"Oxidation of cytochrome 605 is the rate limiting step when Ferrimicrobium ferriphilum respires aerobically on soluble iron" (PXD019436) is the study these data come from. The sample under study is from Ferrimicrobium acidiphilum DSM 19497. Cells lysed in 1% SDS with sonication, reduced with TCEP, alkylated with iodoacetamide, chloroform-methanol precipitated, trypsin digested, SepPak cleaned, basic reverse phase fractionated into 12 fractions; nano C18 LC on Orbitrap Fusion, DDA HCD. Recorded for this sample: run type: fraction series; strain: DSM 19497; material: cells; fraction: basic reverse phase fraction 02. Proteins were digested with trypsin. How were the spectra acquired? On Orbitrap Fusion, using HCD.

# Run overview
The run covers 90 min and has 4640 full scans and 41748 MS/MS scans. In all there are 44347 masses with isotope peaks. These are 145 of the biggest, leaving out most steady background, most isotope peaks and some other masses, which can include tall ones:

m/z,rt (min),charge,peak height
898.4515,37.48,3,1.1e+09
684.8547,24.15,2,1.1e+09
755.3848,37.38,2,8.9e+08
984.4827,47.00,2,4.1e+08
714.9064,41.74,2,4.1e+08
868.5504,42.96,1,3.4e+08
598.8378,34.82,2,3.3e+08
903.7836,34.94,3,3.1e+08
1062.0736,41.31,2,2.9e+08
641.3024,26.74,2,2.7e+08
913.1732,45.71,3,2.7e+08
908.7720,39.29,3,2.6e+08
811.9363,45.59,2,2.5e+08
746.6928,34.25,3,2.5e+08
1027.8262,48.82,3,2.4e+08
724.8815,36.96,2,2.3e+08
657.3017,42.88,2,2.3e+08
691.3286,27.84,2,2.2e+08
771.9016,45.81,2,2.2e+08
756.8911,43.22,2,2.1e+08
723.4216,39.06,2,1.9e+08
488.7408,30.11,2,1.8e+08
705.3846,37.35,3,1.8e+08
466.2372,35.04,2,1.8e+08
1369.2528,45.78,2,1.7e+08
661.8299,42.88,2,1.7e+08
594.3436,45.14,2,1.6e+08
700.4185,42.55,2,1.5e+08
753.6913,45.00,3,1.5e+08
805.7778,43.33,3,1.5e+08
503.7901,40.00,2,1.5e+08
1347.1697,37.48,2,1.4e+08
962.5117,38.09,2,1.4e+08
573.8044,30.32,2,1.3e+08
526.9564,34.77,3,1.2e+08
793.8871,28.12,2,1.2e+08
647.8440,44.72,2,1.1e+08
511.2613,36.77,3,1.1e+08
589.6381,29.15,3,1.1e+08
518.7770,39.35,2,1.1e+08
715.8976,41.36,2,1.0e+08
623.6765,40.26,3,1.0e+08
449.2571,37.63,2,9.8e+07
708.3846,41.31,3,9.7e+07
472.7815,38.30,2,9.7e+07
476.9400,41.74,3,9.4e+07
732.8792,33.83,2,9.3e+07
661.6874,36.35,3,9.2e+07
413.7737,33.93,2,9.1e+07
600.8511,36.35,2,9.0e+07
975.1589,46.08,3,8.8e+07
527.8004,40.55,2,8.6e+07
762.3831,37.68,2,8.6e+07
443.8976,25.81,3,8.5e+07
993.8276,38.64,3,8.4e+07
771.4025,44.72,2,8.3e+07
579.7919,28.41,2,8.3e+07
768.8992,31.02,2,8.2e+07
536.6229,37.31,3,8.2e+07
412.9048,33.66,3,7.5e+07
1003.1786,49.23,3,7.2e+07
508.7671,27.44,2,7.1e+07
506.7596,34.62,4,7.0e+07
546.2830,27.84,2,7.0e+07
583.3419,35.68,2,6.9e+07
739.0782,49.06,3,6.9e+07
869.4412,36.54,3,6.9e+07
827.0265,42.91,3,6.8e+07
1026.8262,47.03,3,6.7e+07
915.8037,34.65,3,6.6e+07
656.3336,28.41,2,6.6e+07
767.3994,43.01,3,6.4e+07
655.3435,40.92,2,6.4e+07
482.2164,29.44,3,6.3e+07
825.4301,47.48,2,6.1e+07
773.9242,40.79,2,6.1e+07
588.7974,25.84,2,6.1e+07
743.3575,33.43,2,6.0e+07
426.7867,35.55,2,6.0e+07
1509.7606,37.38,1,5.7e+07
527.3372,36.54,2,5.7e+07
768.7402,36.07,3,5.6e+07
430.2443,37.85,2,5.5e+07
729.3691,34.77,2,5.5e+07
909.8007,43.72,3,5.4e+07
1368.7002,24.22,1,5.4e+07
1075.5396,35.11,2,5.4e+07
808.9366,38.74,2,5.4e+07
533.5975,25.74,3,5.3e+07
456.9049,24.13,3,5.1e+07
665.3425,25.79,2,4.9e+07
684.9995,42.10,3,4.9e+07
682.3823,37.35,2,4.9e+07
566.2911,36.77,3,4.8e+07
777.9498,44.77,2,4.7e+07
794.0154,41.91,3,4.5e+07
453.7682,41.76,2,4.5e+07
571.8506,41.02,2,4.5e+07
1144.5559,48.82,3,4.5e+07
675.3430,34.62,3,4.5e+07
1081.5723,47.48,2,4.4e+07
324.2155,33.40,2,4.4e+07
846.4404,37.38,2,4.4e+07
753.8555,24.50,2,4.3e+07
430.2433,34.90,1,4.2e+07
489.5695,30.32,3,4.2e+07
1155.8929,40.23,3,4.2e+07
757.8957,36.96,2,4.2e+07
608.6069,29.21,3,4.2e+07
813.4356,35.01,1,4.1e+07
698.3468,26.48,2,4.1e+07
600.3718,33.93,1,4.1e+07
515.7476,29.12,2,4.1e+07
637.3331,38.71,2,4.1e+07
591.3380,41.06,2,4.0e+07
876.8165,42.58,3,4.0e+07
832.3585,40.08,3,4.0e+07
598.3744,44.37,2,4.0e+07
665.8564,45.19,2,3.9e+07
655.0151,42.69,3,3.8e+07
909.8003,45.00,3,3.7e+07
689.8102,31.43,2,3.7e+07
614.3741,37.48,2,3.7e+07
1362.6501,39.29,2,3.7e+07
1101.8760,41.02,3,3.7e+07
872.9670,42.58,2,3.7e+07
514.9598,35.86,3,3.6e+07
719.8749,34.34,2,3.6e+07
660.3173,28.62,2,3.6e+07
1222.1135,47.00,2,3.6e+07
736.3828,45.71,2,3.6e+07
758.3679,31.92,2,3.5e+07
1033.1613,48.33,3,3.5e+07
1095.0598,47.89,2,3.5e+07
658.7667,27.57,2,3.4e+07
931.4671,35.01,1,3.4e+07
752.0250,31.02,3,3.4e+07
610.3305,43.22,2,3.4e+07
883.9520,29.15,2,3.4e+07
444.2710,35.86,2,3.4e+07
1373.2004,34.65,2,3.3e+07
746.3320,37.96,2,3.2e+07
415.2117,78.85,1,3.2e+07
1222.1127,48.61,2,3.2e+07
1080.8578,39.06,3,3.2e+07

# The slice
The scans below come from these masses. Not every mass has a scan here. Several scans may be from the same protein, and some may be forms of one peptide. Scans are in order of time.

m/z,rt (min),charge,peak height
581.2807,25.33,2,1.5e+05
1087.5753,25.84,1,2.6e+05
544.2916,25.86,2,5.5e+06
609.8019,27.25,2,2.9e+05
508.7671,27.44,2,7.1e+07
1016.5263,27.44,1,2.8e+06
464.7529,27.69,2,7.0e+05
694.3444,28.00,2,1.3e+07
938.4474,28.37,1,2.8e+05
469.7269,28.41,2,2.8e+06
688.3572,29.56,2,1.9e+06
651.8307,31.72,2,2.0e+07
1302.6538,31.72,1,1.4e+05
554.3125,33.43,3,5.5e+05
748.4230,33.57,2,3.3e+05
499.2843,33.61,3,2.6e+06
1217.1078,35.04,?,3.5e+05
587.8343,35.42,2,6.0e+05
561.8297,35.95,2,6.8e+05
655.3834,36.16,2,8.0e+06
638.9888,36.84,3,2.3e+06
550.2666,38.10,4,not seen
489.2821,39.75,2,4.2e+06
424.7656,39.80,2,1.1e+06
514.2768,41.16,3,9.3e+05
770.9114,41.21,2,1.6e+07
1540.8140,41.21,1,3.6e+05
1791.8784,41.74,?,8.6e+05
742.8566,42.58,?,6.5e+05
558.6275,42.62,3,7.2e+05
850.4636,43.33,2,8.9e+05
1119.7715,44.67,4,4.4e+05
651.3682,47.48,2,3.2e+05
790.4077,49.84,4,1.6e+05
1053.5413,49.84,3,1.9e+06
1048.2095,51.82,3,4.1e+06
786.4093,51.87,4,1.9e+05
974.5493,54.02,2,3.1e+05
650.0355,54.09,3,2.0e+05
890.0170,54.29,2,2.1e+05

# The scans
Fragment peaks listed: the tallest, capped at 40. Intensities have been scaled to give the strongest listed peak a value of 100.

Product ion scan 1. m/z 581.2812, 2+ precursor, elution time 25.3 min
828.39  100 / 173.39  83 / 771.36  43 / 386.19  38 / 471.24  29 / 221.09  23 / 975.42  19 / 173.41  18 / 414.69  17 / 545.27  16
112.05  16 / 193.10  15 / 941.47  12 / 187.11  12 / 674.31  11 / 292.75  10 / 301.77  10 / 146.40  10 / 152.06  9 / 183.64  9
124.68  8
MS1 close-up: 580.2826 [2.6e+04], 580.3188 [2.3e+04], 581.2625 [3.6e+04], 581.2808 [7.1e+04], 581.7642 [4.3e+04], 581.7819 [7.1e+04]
Peak labels:
y5	545.27
y7 +PQ[Deamidated]	771.36
y7^2	386.19
y8 +G	828.39
y8^2	414.69
y9 +I	941.47
y9^2	471.24
b2 +GY	221.09
b7	674.31
a2	193.10
Top candidate: GYIGPQ[Deamidated]GQ[Deamidated]SPR, probability 0.98

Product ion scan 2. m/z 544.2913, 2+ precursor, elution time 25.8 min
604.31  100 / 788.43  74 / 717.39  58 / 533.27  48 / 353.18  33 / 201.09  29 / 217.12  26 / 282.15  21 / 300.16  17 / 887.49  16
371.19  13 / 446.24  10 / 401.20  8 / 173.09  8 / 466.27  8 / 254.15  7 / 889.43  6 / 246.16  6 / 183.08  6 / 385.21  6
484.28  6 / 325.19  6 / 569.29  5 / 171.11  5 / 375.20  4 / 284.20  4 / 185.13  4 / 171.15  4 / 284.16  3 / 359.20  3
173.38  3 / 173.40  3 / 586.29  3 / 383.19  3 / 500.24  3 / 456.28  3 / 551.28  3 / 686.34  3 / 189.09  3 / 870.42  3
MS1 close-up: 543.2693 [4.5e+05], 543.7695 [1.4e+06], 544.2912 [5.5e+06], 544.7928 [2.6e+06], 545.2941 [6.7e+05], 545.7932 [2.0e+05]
Peak labels:
y2 +AR	246.16
y3 +E	375.20
y4 +A	446.24
y5 +S	533.27
y6 +A	604.31
y7 +L	717.39
y7^2	359.20
y8 +A	788.43
y9 +V	887.49
b2 +EA	201.09
b3 +V	300.16
b4 +A	371.19
b5 +L	484.28
y6-H2O	586.29
b2-H2O	183.08
b3-H2O	282.15
b4-H2O	353.18
b5-H2O	466.27
a2	173.09
a5	456.28
int(AV)	171.11
int(AL)	185.13
int(VAL)	284.20
Top candidate: EAVALASAEAR, probability 0.99

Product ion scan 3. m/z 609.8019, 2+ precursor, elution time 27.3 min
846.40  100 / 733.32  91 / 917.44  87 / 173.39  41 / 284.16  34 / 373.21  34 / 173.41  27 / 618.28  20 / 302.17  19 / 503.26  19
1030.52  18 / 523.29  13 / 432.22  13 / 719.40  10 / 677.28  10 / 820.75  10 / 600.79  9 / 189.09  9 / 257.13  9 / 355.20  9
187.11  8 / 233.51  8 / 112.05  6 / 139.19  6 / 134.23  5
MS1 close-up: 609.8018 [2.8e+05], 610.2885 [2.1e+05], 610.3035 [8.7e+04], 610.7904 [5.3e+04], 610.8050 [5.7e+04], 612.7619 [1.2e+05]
Peak labels:
y4	432.22
y5 +A	503.26
y6 +D	618.28
y7 +D	733.32
y8 +I	846.40
y9 +A	917.44
y10 +L	1030.52
b2 +ST	189.09
b3 +L	302.17
b4 +A	373.21
b3-H2O	284.16
b4-H2O	355.20
prec-H2O^2	600.79
Top candidate: STLAIDDAGEAR, probability 0.99

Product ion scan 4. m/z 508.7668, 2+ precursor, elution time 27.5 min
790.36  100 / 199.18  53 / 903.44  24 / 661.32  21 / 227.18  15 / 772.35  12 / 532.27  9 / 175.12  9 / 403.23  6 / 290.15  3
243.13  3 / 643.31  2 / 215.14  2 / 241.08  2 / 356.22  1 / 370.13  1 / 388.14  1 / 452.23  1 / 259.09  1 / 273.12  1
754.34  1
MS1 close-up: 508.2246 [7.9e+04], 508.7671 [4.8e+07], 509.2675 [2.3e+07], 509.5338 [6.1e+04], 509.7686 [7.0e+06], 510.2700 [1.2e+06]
Peak labels:
y1 +R	175.12
y2 +D	290.15
y3 +L	403.23
y4 +E	532.27
y5 +E	661.32
y6 +E	790.36
y7 +I	903.44
y7^2	452.23
b2 +II	227.18
b3 +E	356.22
y2-NH3	273.12
y5-H2O	643.31
y6-H2O	772.35
a2	199.18
int(IE-CO)	215.14
int(EE-H2O)	241.08
int(IE)	243.13
int(EE)	259.09
int(EEE-H2O)	370.13
int(EEE)	388.14
Top candidate: IIEEELDR, probability 0.99

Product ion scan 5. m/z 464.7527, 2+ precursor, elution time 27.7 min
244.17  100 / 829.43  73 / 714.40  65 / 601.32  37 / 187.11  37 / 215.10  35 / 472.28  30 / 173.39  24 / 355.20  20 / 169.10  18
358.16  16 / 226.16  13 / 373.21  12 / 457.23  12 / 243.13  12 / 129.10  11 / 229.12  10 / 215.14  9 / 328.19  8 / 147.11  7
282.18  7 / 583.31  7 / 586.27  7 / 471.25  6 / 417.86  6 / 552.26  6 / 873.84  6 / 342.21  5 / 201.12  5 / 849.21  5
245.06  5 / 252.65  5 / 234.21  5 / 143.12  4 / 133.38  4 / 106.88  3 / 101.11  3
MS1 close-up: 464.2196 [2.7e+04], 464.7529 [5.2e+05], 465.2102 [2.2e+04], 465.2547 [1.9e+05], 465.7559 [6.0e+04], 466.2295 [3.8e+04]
Peak labels:
y1 +K	147.11
y2 +P	244.17
y3 +E	373.21
y4 +V	472.28
y5 +E	601.32
y6 +L	714.40
y7 +D	829.43
b2 +VD	215.10
b3 +L	328.19
b4 +E	457.23
y1-H2O	129.10
y2-H2O	226.16
y3-H2O	355.20
y5-H2O	583.31
a2	187.11
int(DL-CO)	201.12
int(LE-CO)	215.14
int(DL)	229.12
int(LE)	243.13
int(LEV)	342.21
int(DLE)	358.16
int(LEVE)	471.25
Imm-K	101.11
Top candidate: VDLEVEPK, probability 0.99

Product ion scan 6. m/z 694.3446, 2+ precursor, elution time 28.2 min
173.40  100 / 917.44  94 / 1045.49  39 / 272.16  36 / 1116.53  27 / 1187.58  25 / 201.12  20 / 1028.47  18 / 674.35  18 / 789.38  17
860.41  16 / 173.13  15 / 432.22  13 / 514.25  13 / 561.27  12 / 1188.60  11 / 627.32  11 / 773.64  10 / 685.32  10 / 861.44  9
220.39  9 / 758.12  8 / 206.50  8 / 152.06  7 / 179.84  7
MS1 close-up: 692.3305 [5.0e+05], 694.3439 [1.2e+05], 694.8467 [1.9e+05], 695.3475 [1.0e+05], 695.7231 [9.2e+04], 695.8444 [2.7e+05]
Peak labels:
y4	432.22
y5 +E	561.27
y6 +L	674.35
y7 +D	789.38
y8 +A	860.41
y9 +G	917.44
y10 +Q	1045.49
y11 +A	1116.53
y12 +A	1187.58
b2 +SL	201.12
b3 +A	272.16
y10-NH3	1028.47
y10-H2O^2	514.25
a2	173.13
Top candidate: SLAAQGADLEGEAR, probability 0.99

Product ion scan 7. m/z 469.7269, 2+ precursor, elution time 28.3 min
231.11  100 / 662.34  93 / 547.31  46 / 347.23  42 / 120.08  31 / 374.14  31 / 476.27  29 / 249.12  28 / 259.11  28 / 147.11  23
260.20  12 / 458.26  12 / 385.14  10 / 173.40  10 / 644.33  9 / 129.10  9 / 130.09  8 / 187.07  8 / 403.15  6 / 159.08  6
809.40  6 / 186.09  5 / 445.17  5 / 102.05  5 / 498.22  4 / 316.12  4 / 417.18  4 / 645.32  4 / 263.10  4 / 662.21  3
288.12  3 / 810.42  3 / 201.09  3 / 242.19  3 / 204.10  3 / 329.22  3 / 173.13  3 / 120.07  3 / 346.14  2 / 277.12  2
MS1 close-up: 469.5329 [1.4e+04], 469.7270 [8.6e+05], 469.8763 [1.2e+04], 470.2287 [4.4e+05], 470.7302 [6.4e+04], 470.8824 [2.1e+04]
Peak labels:
y1 +K	147.11
y2 +L	260.20
y3 +S	347.23
y4 +E	476.27
y5 +A	547.31
y6 +D	662.34
y7 +F	809.40
b2 +EF	277.12
y1-H2O	129.10
y1-NH3	130.09
y2-H2O	242.19
y3-H2O	329.22
y4-H2O	458.26
y6-H2O	644.33
b2-H2O	259.11
b3-H2O	374.14
b4-H2O	445.17
a1	102.05
a2	249.12
int(DA-CO)	159.08
int(DA)	187.07
int(AE)	201.09
int(FD)	263.10
int(AES)	288.12
int(DAE)	316.12
int(DAES)	403.15
Imm-F	120.08
Top candidate: EFDAESLK, probability 0.99

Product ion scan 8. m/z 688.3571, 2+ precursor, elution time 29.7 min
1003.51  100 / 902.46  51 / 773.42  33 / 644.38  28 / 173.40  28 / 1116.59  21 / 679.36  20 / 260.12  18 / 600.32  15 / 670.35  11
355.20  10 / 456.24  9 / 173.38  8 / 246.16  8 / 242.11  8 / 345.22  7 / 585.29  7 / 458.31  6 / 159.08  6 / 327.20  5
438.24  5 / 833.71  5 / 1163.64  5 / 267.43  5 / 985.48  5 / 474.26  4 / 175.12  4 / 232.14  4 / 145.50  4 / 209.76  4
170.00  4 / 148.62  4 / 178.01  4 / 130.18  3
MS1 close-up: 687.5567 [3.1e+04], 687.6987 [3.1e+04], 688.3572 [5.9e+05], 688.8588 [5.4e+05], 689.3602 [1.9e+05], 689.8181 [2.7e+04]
Peak labels:
y1 +R	175.12
y2 +A	246.16
y3 +V	345.22
y4 +I	458.31
y6 +GE	644.38
y7 +E	773.42
y8 +E	902.46
y9 +T	1003.51
y10 +L	1116.59
b2 +TG	159.08
b3 +T	260.12
b5 +LT	474.26
y9-H2O	985.48
y11-H2O^2	600.32
b3-H2O	242.11
b4-H2O	355.20
b5-H2O	456.24
b6-H2O	585.29
prec-H2O^2	679.36
Top candidate: TGTLTEEGEIVAR, probability 0.99

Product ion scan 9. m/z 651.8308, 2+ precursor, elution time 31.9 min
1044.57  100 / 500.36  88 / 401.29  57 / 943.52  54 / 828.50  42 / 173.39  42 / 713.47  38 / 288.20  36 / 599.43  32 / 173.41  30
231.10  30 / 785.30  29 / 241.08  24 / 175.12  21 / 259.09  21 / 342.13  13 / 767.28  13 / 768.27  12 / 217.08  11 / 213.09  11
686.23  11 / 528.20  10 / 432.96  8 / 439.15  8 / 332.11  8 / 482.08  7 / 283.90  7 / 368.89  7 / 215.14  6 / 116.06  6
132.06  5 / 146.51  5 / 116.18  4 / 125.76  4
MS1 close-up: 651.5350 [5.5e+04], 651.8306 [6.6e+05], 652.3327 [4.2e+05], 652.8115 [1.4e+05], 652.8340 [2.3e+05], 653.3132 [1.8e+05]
Peak labels:
y1 +R	175.12
y2 +L	288.20
y3 +I	401.29
y4 +V	500.36
y5 +V	599.43
y6 +N	713.47
y7 +D	828.50
y8 +D	943.52
y9 +T	1044.57
b2 +EE	259.09
b2-H2O	241.08
b3-H2O	342.13
b6-H2O	686.23
b7-H2O	785.30
a2	231.10
int(TD)	217.08
int(TDD)	332.11
Top candidate: EETDDNVVILR, probability 0.99

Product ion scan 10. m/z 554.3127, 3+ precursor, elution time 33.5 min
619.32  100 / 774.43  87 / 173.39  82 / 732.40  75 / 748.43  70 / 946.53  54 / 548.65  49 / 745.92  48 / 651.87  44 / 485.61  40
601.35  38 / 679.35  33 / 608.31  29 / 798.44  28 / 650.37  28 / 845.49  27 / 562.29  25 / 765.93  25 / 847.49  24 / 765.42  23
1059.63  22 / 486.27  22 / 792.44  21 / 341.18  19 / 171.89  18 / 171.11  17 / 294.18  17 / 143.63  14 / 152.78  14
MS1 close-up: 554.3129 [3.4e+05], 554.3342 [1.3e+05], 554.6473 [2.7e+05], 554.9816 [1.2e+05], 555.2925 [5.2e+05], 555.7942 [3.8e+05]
Peak labels:
y5	562.29
y6 +G	619.32
y7 +I	732.40
y8 +L	845.49
y9 +T	946.53
y10 +I	1059.63
y12^2 +AA	601.35
y13^2 +T	651.87
y15^2 +TS	745.92
y16^2 +G	774.43
b2 +LG	171.11
y16-H2O^2	765.42
b4-H2O	341.18
b9-H2O	798.44
prec-NH3^3	548.65
y16-H2O^2 13C	765.93
Top candidate: LGTSTAAITLIGSDGKR, probability 0.99

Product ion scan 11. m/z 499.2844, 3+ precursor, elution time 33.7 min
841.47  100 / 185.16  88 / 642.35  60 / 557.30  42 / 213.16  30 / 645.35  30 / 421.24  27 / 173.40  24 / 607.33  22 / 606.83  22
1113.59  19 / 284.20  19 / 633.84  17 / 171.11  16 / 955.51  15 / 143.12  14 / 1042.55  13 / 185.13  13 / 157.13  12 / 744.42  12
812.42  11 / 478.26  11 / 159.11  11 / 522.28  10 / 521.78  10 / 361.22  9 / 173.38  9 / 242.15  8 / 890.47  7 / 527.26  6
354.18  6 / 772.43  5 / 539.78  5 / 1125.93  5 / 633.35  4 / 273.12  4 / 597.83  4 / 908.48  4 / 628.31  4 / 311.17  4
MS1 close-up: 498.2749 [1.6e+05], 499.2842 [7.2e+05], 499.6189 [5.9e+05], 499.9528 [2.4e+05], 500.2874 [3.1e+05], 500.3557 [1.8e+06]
Peak labels:
y3 +SVR	361.22
y5 +FH	645.35
y6 +V	744.42
y7 +P	841.47
y7^2	421.24
y8 +N	955.51
y8^2	478.26
y9 +S	1042.55
y9^2	521.78
y10 +A	1113.59
y10^2	557.30
y11^2 +V	606.83
y12^2 +A	642.35
b2 +VI	213.16
b3 +A	284.20
y5-NH3	628.31
y11-H2O^2	597.83
y12-H2O^2	633.35
y12-NH3^2	633.84
a2	185.16
int(AV-CO)	143.12
int(IA-CO)	157.13
int(AV)	171.11
int(IA)	185.13
int(AVA)	242.15
int(ASN)	273.12
int(NPV)	311.17
y9^2 13C	522.28
y11^2 13C	607.33
Top candidate: VIAVASNPVFHSVR, probability 0.99

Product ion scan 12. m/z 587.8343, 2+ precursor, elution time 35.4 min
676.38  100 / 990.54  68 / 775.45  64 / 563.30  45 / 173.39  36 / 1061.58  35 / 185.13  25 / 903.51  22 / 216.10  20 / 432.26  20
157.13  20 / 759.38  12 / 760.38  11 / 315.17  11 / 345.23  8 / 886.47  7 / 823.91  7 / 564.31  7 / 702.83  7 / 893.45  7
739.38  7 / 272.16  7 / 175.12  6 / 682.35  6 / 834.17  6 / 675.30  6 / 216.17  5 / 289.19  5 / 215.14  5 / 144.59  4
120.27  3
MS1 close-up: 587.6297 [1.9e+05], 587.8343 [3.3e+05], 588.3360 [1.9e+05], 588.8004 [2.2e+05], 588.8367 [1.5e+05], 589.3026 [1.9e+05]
Peak labels:
y1 +R	175.12
y3 +GL	345.23
y4 +S	432.26
y5 +M	563.30
y6 +L	676.38
y7 +V	775.45
y8 +Q	903.51
y9 +S	990.54
y10 +A	1061.58
b2 +IA	185.13
b3 +S	272.16
y8-NH3	886.47
a2	157.13
int(SQ)	216.10
int(SQV)	315.17
Top candidate: IASQVLMSGLR, probability 0.99

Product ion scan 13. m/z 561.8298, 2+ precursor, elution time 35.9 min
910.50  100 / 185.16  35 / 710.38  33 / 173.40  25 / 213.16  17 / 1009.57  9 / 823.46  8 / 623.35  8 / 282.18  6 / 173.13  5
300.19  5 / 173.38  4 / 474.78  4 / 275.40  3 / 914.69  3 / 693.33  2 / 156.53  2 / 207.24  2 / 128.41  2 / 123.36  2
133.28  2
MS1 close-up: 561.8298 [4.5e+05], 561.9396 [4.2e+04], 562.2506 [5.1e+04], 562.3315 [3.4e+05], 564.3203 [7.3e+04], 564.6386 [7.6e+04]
Peak labels:
y5	623.35
y6 +S	710.38
y7 +I	823.46
y8 +S	910.50
y9 +V	1009.57
b2 +IV	213.16
b3 +S	300.19
b3-H2O	282.18
a2	185.16
Top candidate: IVSISSYVVR, probability 0.99

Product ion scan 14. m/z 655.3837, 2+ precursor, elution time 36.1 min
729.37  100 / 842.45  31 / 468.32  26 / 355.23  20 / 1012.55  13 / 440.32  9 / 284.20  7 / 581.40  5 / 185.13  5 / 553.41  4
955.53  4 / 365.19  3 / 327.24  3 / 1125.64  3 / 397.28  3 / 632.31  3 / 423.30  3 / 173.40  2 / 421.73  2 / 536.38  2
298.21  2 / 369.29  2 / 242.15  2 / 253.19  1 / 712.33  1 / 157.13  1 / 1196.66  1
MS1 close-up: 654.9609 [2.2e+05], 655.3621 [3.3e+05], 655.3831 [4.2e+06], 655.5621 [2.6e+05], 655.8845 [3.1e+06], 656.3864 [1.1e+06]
Peak labels:
y7	632.31
y8 +P	729.37
y8^2	365.19
y9 +I	842.45
y9^2	421.73
y10 +I	955.53
y11 +G	1012.55
y12 +L	1125.64
b2 +IA	185.13
b3 +L	298.21
b4 +G	355.23
b5 +I	468.32
b6 +I	581.40
y8-NH3	712.33
a2	157.13
a4	327.24
a5	440.32
a6	553.41
int(ALG)	242.15
int(LGI)	284.20
int(LGII)	397.28
Top candidate: IALGIIPGGGGTQR, probability 0.99

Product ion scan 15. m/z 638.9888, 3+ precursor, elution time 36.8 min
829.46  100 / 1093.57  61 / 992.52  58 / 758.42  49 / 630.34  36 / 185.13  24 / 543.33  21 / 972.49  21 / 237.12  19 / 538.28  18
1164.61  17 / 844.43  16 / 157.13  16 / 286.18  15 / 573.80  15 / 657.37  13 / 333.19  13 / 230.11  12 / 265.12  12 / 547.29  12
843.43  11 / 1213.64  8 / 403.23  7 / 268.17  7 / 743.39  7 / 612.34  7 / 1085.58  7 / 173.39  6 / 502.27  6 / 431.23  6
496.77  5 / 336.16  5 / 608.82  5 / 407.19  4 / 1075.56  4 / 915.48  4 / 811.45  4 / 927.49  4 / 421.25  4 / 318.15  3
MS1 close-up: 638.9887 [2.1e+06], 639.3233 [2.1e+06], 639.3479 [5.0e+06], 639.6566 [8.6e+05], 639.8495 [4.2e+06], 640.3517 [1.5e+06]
Peak labels:
y6	612.34
y7 +M	743.39
y8 +T	844.43
y9 +A	915.48
y10 +G	972.49
y11 +L	1085.58
y13 +GA	1213.64
y18^2	843.43
b2 +TQ	230.11
Top candidate: TQAGC[Carbamidomethyl]ALGALGATMSGHLAK, probability 0.90

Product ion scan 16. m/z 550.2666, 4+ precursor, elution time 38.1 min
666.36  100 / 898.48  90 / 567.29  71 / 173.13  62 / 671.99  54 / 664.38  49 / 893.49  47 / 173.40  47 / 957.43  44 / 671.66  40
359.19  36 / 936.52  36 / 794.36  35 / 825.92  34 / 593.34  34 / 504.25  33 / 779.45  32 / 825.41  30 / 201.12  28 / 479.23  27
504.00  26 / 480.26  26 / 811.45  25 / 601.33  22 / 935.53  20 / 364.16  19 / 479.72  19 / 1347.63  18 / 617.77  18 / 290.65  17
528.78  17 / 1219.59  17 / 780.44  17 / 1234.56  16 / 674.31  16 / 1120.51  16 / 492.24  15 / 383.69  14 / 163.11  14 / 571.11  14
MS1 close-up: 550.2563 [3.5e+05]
Peak labels:
y3 +PDK	359.19
y5 +AH	567.29
y6 +V	666.36
y7 +L	779.45
y8 +N	893.49
y9^2 +Y	528.78
y13^2	825.41
y16^3 +PEH	671.66
y4-NH3	479.23
int(PEHPFW)	794.36
y16^3 13C	671.99
y13^2 13C	825.92
Top candidate: GGAPEHPFWYYNLVAHPDK, probability 0.99

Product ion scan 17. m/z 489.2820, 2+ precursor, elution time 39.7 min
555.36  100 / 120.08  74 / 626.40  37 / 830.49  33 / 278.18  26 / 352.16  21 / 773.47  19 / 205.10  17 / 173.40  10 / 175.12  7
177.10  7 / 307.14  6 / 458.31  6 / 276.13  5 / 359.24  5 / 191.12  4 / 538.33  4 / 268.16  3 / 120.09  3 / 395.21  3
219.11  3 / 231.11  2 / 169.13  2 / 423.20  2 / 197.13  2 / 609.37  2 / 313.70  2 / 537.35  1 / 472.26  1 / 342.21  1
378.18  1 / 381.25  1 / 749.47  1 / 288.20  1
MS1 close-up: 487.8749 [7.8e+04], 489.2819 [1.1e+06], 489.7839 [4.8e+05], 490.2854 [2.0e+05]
Peak labels:
y1 +R	175.12
y2 +L	288.20
y3 +A	359.24
y4 +V	458.31
y5 +P	555.36
y5^2	278.18
y6 +A	626.40
y6^2	313.70
y7 +F	773.47
y8 +G	830.49
b2 +FG	205.10
b3 +F	352.16
b4 +A	423.20
y3-NH3	342.21
y5-NH3	538.33
y6-NH3	609.37
a2	177.10
a4	395.21
int(PV-CO)	169.13
int(FA-CO)	191.12
int(PV)	197.13
int(FA)	219.11
int(APV)	268.16
int(GFA)	276.13
int(PVAL)	381.25
Imm-F	120.08
Top candidate: FGFAPVALR, probability 0.99

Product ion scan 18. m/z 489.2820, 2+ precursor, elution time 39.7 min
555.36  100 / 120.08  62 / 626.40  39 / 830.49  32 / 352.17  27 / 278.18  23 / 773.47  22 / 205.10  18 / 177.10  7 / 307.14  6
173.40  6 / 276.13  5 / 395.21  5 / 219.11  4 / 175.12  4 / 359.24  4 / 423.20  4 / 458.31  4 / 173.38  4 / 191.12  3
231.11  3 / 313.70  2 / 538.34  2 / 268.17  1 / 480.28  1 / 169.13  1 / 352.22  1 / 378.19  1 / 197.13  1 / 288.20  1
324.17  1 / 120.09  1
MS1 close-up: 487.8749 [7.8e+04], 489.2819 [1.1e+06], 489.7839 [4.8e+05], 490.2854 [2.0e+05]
Same precursor as scan 17 and at about the same time. The peaks in common include that scan's y3, y4, y5, y5^2, y6, y6^2, y7 and y8.
Peak labels:
y1 +R	175.12
y2 +L	288.20
y3 +A	359.24
y4 +V	458.31
y5 +P	555.36
y5^2	278.18
y6 +A	626.40
y6^2	313.70
y7 +F	773.47
y8 +G	830.49
b2 +FG	205.10
b3 +F	352.17
b4 +A	423.20
y5-NH3	538.34
a2	177.10
a3	324.17
a4	395.21
prec-H2O^2	480.28
int(PV-CO)	169.13
int(FA-CO)	191.12
int(PV)	197.13
int(FA)	219.11
int(APV)	268.17
int(GFA)	276.13
Imm-F	120.08
Top candidate: FGFAPVALR, probability 0.99

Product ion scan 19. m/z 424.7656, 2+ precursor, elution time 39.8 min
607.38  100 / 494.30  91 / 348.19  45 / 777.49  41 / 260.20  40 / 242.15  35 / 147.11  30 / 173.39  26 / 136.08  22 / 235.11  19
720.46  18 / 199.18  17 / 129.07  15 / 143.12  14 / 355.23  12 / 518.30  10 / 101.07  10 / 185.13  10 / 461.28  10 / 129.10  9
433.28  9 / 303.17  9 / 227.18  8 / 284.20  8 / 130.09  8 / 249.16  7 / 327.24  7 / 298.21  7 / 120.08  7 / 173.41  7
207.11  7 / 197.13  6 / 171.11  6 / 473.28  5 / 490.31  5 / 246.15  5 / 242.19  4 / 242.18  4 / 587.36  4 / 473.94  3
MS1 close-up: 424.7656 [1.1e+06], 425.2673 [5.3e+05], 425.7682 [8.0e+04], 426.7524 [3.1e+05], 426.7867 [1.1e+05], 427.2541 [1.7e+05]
Peak labels:
y1 +K	147.11
y2 +L	260.20
y4 +AY	494.30
y5 +L	607.38
y6 +L	720.46
y7 +G	777.49
b2 +AG	129.07
b3 +L	242.15
b4 +L	355.23
y1-H2O	129.10
y1-NH3	130.09
y2-H2O	242.19
a2	101.07
a4	327.24
int(GL-CO)	143.12
int(GL)	171.11
int(LA)	185.13
int(LL-CO)	199.18
int(AY-CO)	207.11
int(LL)	227.18
int(AY)	235.11
int(GLL)	284.20
int(LLA)	298.21
int(LAY)	348.19
int(LLAY)	461.28
Imm-Y	136.08
Top candidate: AGLLAYLK, probability 0.99

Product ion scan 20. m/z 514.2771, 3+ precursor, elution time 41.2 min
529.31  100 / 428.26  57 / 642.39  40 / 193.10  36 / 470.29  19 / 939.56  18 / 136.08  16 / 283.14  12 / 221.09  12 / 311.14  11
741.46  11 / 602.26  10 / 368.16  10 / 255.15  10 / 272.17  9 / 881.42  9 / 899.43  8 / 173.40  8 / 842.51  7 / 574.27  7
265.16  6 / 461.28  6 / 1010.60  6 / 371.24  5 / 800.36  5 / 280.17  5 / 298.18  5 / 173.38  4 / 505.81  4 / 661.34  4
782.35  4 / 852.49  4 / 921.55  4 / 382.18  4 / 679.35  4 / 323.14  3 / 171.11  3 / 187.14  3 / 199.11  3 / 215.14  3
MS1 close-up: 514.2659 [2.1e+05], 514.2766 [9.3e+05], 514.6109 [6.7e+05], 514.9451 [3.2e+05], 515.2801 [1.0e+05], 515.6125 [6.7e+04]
Peak labels:
y2 +PR	272.17
y3 +V	371.24
y4 +G	428.26
y5 +T	529.31
y5^2	265.16
y6 +I	642.39
y7 +V	741.46
y8 +T	842.51
y9 +P	939.56
y9^2	470.29
y10 +A	1010.60
y10^2	505.81
b2 +GY	221.09
b3 +F	368.16
b5 +YA	602.26
b7 +PT	800.36
b8 +V	899.43
y2-NH3	255.15
y9-H2O	921.55
y9-H2O^2	461.28
b7-H2O	782.35
b8-H2O	881.42
a2	193.10
a5	574.27
int(PT-CO)	171.11
int(IT-CO)	187.14
int(PT)	199.11
int(IT)	215.14
int(PTV-H2O)	280.17
int(YF-CO)	283.14
int(PTV)	298.18
int(YF)	311.14
int(FYA)	382.18
Imm-Y	136.08
Top candidate: GYFYAPTVITGVPR, probability 0.99

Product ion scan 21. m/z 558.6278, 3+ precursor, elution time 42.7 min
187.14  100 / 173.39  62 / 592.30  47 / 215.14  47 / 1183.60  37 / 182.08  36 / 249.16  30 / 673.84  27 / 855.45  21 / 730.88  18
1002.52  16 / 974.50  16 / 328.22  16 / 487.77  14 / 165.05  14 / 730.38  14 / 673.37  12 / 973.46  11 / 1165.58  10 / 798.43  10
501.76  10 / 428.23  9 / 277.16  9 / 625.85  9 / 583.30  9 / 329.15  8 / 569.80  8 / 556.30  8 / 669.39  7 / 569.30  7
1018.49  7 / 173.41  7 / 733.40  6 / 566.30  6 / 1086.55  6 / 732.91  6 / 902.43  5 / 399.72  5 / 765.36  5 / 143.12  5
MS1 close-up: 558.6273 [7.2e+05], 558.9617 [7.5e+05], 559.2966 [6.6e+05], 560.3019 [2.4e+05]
Peak labels: -
Top candidate: unidentified

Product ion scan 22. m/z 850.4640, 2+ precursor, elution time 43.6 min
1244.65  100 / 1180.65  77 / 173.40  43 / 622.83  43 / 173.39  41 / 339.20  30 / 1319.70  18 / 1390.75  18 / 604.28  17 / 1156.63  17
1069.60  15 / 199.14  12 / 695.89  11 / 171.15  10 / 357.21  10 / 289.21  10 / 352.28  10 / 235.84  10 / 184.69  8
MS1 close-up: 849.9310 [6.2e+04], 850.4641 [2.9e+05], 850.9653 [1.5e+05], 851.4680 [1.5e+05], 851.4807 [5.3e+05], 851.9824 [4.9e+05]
Peak labels:
y5	604.28
y11	1244.65
y11^2	622.83
b2 +VV	199.14
b4 +AS	357.21
y11-CH4SO	1180.65
b4-H2O	339.20
a2	171.15
Top candidate: VVASVPM[Oxidation]GLLIGGEWR, probability 0.90

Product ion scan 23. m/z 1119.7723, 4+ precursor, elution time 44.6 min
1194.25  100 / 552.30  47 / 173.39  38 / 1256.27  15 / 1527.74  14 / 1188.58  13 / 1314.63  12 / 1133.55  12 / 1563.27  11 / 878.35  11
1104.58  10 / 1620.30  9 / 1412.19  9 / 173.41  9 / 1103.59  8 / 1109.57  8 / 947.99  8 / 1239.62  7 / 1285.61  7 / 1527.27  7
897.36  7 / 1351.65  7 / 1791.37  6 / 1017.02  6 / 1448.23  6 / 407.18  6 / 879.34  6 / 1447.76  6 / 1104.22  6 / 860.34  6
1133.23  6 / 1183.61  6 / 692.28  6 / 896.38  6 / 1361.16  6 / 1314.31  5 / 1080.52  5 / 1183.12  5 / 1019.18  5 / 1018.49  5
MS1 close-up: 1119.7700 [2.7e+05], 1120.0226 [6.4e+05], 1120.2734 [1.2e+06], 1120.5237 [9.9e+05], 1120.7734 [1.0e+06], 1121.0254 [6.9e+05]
Peak labels:
y9	1103.59
y9^2	552.30
y16^2	947.99
y19^2 +SVH	1109.57
y20^2 +F	1183.12
y21^2 +L	1239.62
y23^2 +NE	1361.16
y26^2 +C[Carbamidomethyl]AT	1527.27
y26^3	1018.49
y32^3	1194.25
y33^3 +W	1256.27
y35^3 +SS	1314.31
b6-H2O	692.28
b7-H2O	878.35
b7-NH3	879.34
int(FMQ)	407.18
Top candidate: EFMQSSWPSSANAC[Carbamidomethyl]ATNELFSVHGTEYLIDPQSSYPLRR, probability 0.90

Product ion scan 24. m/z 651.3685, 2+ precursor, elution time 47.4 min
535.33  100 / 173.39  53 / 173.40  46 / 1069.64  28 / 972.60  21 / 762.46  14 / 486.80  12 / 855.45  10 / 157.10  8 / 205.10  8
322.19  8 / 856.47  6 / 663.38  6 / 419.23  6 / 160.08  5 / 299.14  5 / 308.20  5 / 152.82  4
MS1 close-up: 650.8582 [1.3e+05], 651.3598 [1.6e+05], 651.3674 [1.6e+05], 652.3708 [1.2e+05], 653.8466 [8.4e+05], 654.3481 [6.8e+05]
Peak labels:
y2 +FR	322.19
y5 +VLE	663.38
y6 +V	762.46
y8 +PL	972.60
y8^2	486.80
y9 +P	1069.64
y9^2	535.33
a2	205.10
int(PPL)	308.20
Top candidate: TMPPLVVLEFR, probability 0.99

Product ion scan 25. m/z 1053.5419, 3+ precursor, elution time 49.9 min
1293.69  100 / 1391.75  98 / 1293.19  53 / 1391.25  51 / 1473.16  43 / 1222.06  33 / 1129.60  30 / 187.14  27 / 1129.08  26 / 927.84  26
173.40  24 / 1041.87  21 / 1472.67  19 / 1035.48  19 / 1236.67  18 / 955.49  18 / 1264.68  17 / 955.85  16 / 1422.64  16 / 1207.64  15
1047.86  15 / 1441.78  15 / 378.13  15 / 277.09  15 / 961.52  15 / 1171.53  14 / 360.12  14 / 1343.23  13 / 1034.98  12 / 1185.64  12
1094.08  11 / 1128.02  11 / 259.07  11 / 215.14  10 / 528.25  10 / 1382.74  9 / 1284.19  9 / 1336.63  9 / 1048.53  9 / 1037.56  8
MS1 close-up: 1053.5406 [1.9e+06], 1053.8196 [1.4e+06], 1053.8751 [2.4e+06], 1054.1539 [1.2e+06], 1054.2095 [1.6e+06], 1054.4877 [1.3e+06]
Peak labels:
y10	1207.64
y21^2	1185.64
y23^2 +GT	1264.68
y24^2 +G	1293.19
y26^2 +PV	1391.25
y26^3	927.84
y27^2 +T	1441.78
y27^3	961.52
b2 +EM[Oxidation]	277.09
b3 +T	378.13
y24-H2O^2	1284.19
y26-NH3^2	1382.74
b2-H2O	259.07
b3-H2O	360.12
y24^2 13C	1293.69
y26^2 13C	1391.75
Top candidate: EM[Oxidation]TPVGGTIALTNIIGTHEPFVDQFDVLK, probability 0.90

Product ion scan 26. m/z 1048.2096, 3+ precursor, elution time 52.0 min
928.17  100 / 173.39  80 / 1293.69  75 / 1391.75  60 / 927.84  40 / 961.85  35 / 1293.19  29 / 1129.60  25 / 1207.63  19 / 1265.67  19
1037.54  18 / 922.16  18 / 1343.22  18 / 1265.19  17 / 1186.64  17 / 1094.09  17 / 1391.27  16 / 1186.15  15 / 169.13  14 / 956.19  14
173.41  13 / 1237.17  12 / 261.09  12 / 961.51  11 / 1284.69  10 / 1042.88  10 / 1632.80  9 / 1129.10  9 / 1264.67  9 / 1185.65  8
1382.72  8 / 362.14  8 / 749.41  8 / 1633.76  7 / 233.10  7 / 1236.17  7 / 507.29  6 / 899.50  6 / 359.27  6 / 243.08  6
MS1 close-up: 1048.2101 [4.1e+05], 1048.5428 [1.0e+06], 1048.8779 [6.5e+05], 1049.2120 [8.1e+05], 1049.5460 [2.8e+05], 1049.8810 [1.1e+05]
Relative to scan 25, this peptide measures about 16.00 Da lighter. Shared peaks include that scan's y10, y21^2, y23^2, y24^2, y26^2 and y26^3. Moved by the same mass: scan 25's b2 to 261.09, b3 to 362.14.
Peak labels:
y3 +VLK	359.27
y6 +QFD	749.41
y10	1207.63
y20^2	1129.10
y21^2 +I	1185.65
y22^2 +T	1236.17
y23^2 +G	1264.67
y24^2 +G	1293.19
y26^2 +PV	1391.27
y26^3	927.84
b2 +EM	261.09
b3 +T	362.14
y24-NH3^2	1284.69
y26-NH3^2	1382.72
b2-H2O	243.08
a2	233.10
y26^3 13C	928.17
y21^2 13C	1186.15
y24^2 13C	1293.69
Top candidate: EMTPVGGTIALTNIIGTHEPFVDQFDVLK, probability 0.90

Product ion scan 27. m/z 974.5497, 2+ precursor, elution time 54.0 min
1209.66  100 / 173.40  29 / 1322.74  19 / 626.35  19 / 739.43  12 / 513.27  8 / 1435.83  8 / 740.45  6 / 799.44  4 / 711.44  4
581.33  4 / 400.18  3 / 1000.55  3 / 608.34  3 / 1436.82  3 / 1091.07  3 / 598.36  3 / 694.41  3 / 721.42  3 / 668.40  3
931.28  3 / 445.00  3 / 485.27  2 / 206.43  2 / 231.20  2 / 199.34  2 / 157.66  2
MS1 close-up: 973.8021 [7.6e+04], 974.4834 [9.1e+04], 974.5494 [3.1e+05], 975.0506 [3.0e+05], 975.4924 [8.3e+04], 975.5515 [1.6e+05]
Peak labels:
y6	799.44
y10	1209.66
y11 +L	1322.74
y12 +L	1435.83
b5	400.18
b6 +L	513.27
b7 +L	626.35
b8 +L	739.43
b7-H2O	608.34
b8-H2O	721.42
a6	485.27
a7	598.36
a8	711.44
Top candidate: AGAAELLLPALQ[Deamidated]PVEIWR, probability 0.85

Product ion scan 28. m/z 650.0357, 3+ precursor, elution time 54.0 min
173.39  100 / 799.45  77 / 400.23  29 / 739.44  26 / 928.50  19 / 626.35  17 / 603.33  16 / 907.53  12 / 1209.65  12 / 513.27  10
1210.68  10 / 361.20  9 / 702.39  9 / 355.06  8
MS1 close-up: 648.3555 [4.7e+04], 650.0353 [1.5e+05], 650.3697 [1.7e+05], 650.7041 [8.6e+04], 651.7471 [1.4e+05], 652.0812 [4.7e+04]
Same neutral mass as scan 27, in a different charge state and at about the same time. Recurring here: scan 27's b6, b7, b8 and y6.
Peak labels:
y2 +WR	361.20
y4 +EI	603.33
y5 +V	702.39
y6 +P	799.45
y6^2	400.23
y7 +Q[Deamidated]	928.50
b6	513.27
b7 +L	626.35
b8 +L	739.44
b10 +PA	907.53
Top candidate: AGAAELLLPALQ[Deamidated]PVEIWR, probability 0.90

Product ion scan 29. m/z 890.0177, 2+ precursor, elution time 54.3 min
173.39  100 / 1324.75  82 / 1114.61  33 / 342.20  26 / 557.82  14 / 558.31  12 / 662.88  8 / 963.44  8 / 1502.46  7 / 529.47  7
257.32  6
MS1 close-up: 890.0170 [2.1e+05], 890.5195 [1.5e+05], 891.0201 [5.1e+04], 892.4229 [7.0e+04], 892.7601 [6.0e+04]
Peak labels:
y10	1114.61
y10^2	557.82
y12 +PL	1324.75
y12^2	662.88
b3 +LDI	342.20
Top candidate: LDIIPLPSSLEEALLR, probability 0.60

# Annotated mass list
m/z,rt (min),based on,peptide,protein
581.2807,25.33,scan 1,GYIGPQ[Deamidated]GQ[Deamidated]SPR,proS
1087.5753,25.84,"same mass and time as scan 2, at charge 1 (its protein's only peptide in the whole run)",EAVALASAEAR,murD (rests on one peptide)
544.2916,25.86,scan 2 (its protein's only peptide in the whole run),EAVALASAEAR,murD (rests on one peptide)
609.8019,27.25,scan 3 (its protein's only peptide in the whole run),STLAIDDAGEAR,Probable transcriptional regulatory protein FEAC_02710 (A0A0D8FY58) (rests on one peptide)
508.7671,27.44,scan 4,IIEEELDR,proS
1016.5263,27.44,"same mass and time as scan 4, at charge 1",IIEEELDR,proS
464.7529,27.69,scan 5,VDLEVEPK,proS
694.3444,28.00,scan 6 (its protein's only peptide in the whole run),SLAAQGADLEGEAR,tam (rests on one peptide)
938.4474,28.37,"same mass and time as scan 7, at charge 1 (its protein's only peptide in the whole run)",EFDAESLK,dxr (rests on one peptide)
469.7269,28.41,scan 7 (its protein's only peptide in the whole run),EFDAESLK,dxr (rests on one peptide)
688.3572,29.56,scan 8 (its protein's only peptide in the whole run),TGTLTEEGEIVAR,gltC1 (rests on one peptide)
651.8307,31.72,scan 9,EETDDNVVILR,echA82
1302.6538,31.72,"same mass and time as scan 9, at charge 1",EETDDNVVILR,echA82
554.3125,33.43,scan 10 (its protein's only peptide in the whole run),LGTSTAAITLIGSDGKR,T4-like virus tail tube protein gp19 (A0A0D8FWA7) (rests on one peptide)
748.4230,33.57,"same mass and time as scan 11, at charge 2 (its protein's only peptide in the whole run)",VIAVASNPVFHSVR,AhpC/TSA family protein (A0A0D8FT96) (rests on one peptide)
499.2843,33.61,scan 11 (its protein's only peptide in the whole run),VIAVASNPVFHSVR,AhpC/TSA family protein (A0A0D8FT96) (rests on one peptide)
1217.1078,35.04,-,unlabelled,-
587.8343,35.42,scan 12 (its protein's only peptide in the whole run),IASQVLMSGLR,fadB23 (rests on one peptide)
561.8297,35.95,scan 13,IVSISSYVVR,fabG3
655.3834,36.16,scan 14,IALGIIPGGGGTQR,echA82
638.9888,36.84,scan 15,TQAGC[Carbamidomethyl]ALGALGATMSGHLAK,Uncharacterized protein (A0A0D8FRA0)
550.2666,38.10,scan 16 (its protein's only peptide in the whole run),GGAPEHPFWYYNLVAHPDK,Putative nitroreductase (A0A0D8FQU7) (rests on one peptide)
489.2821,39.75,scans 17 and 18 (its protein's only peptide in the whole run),FGFAPVALR,mshD1 (rests on one peptide)
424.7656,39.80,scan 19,AGLLAYLK,fabG3
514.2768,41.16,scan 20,GYFYAPTVITGVPR,gabD2
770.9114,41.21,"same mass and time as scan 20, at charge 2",GYFYAPTVITGVPR,gabD2
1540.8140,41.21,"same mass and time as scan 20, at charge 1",GYFYAPTVITGVPR,gabD2
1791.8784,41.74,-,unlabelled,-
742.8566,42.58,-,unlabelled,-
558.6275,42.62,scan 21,unlabelled,-
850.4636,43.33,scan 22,VVASVPM[Oxidation]GLLIGGEWR,gabD2
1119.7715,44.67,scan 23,EFMQSSWPSSANAC[Carbamidomethyl]ATNELFSVHGTEYLIDPQSSYPLRR,Uncharacterized protein (A0A0D8FRA0)
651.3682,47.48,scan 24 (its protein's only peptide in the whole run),TMPPLVVLEFR,Putative DMT superfamily transporter inner membrane protein (A0A0D8FQU6) (rests on one peptide)
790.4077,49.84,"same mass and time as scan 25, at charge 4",EM[Oxidation]TPVGGTIALTNIIGTHEPFVDQFDVLK,Uncharacterized protein (A0A0D8FRA0)
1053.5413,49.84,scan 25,EM[Oxidation]TPVGGTIALTNIIGTHEPFVDQFDVLK,Uncharacterized protein (A0A0D8FRA0)
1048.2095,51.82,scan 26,EMTPVGGTIALTNIIGTHEPFVDQFDVLK,Uncharacterized protein (A0A0D8FRA0)
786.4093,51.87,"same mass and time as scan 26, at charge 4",EMTPVGGTIALTNIIGTHEPFVDQFDVLK,Uncharacterized protein (A0A0D8FRA0)
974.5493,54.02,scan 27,AGAAELLLPALQ[Deamidated]PVEIWR,proS
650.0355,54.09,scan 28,AGAAELLLPALQ[Deamidated]PVEIWR,proS
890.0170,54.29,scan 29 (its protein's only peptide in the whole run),LDIIPLPSSLEEALLR (uncertain),"glnA2, if the peptide is right (rests on one peptide)"

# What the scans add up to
- Scans 1, 4, 5, 27 and 28: 4 peptides of Proline--tRNA ligase (proS, A0A0D8FWE4). These scans cover residues 56-81, 245-252 and 325-335 of its 572 residues.
- Scans 9 and 14: 2 peptides of enoyl-CoA hydratase (echA82, A0A0D8FW71). These scans cover residues 8-18 and 130-143 of its 257 residues.
- Scans 13 and 19: 2 peptides of 3-oxoacyl-[acyl-carrier-protein] reductase FabG (fabG3, A0A0D8FRX8). These scans cover residues 135-144 and 158-165 of its 250 residues.
- Scans 15, 23, 25 and 26: 3 peptides of Uncharacterized protein (FEAC_24340, A0A0D8FRA0). These scans cover residues 61-80, 257-285 and 533-571 of its 683 residues.
- Scans 20 and 22: 2 peptides of Succinate-semialdehyde dehydrogenase [NADP(+)] GabD (gabD2, A0A0D8FTL2). These scans cover residues 10-25 and 371-384 of its 489 residues.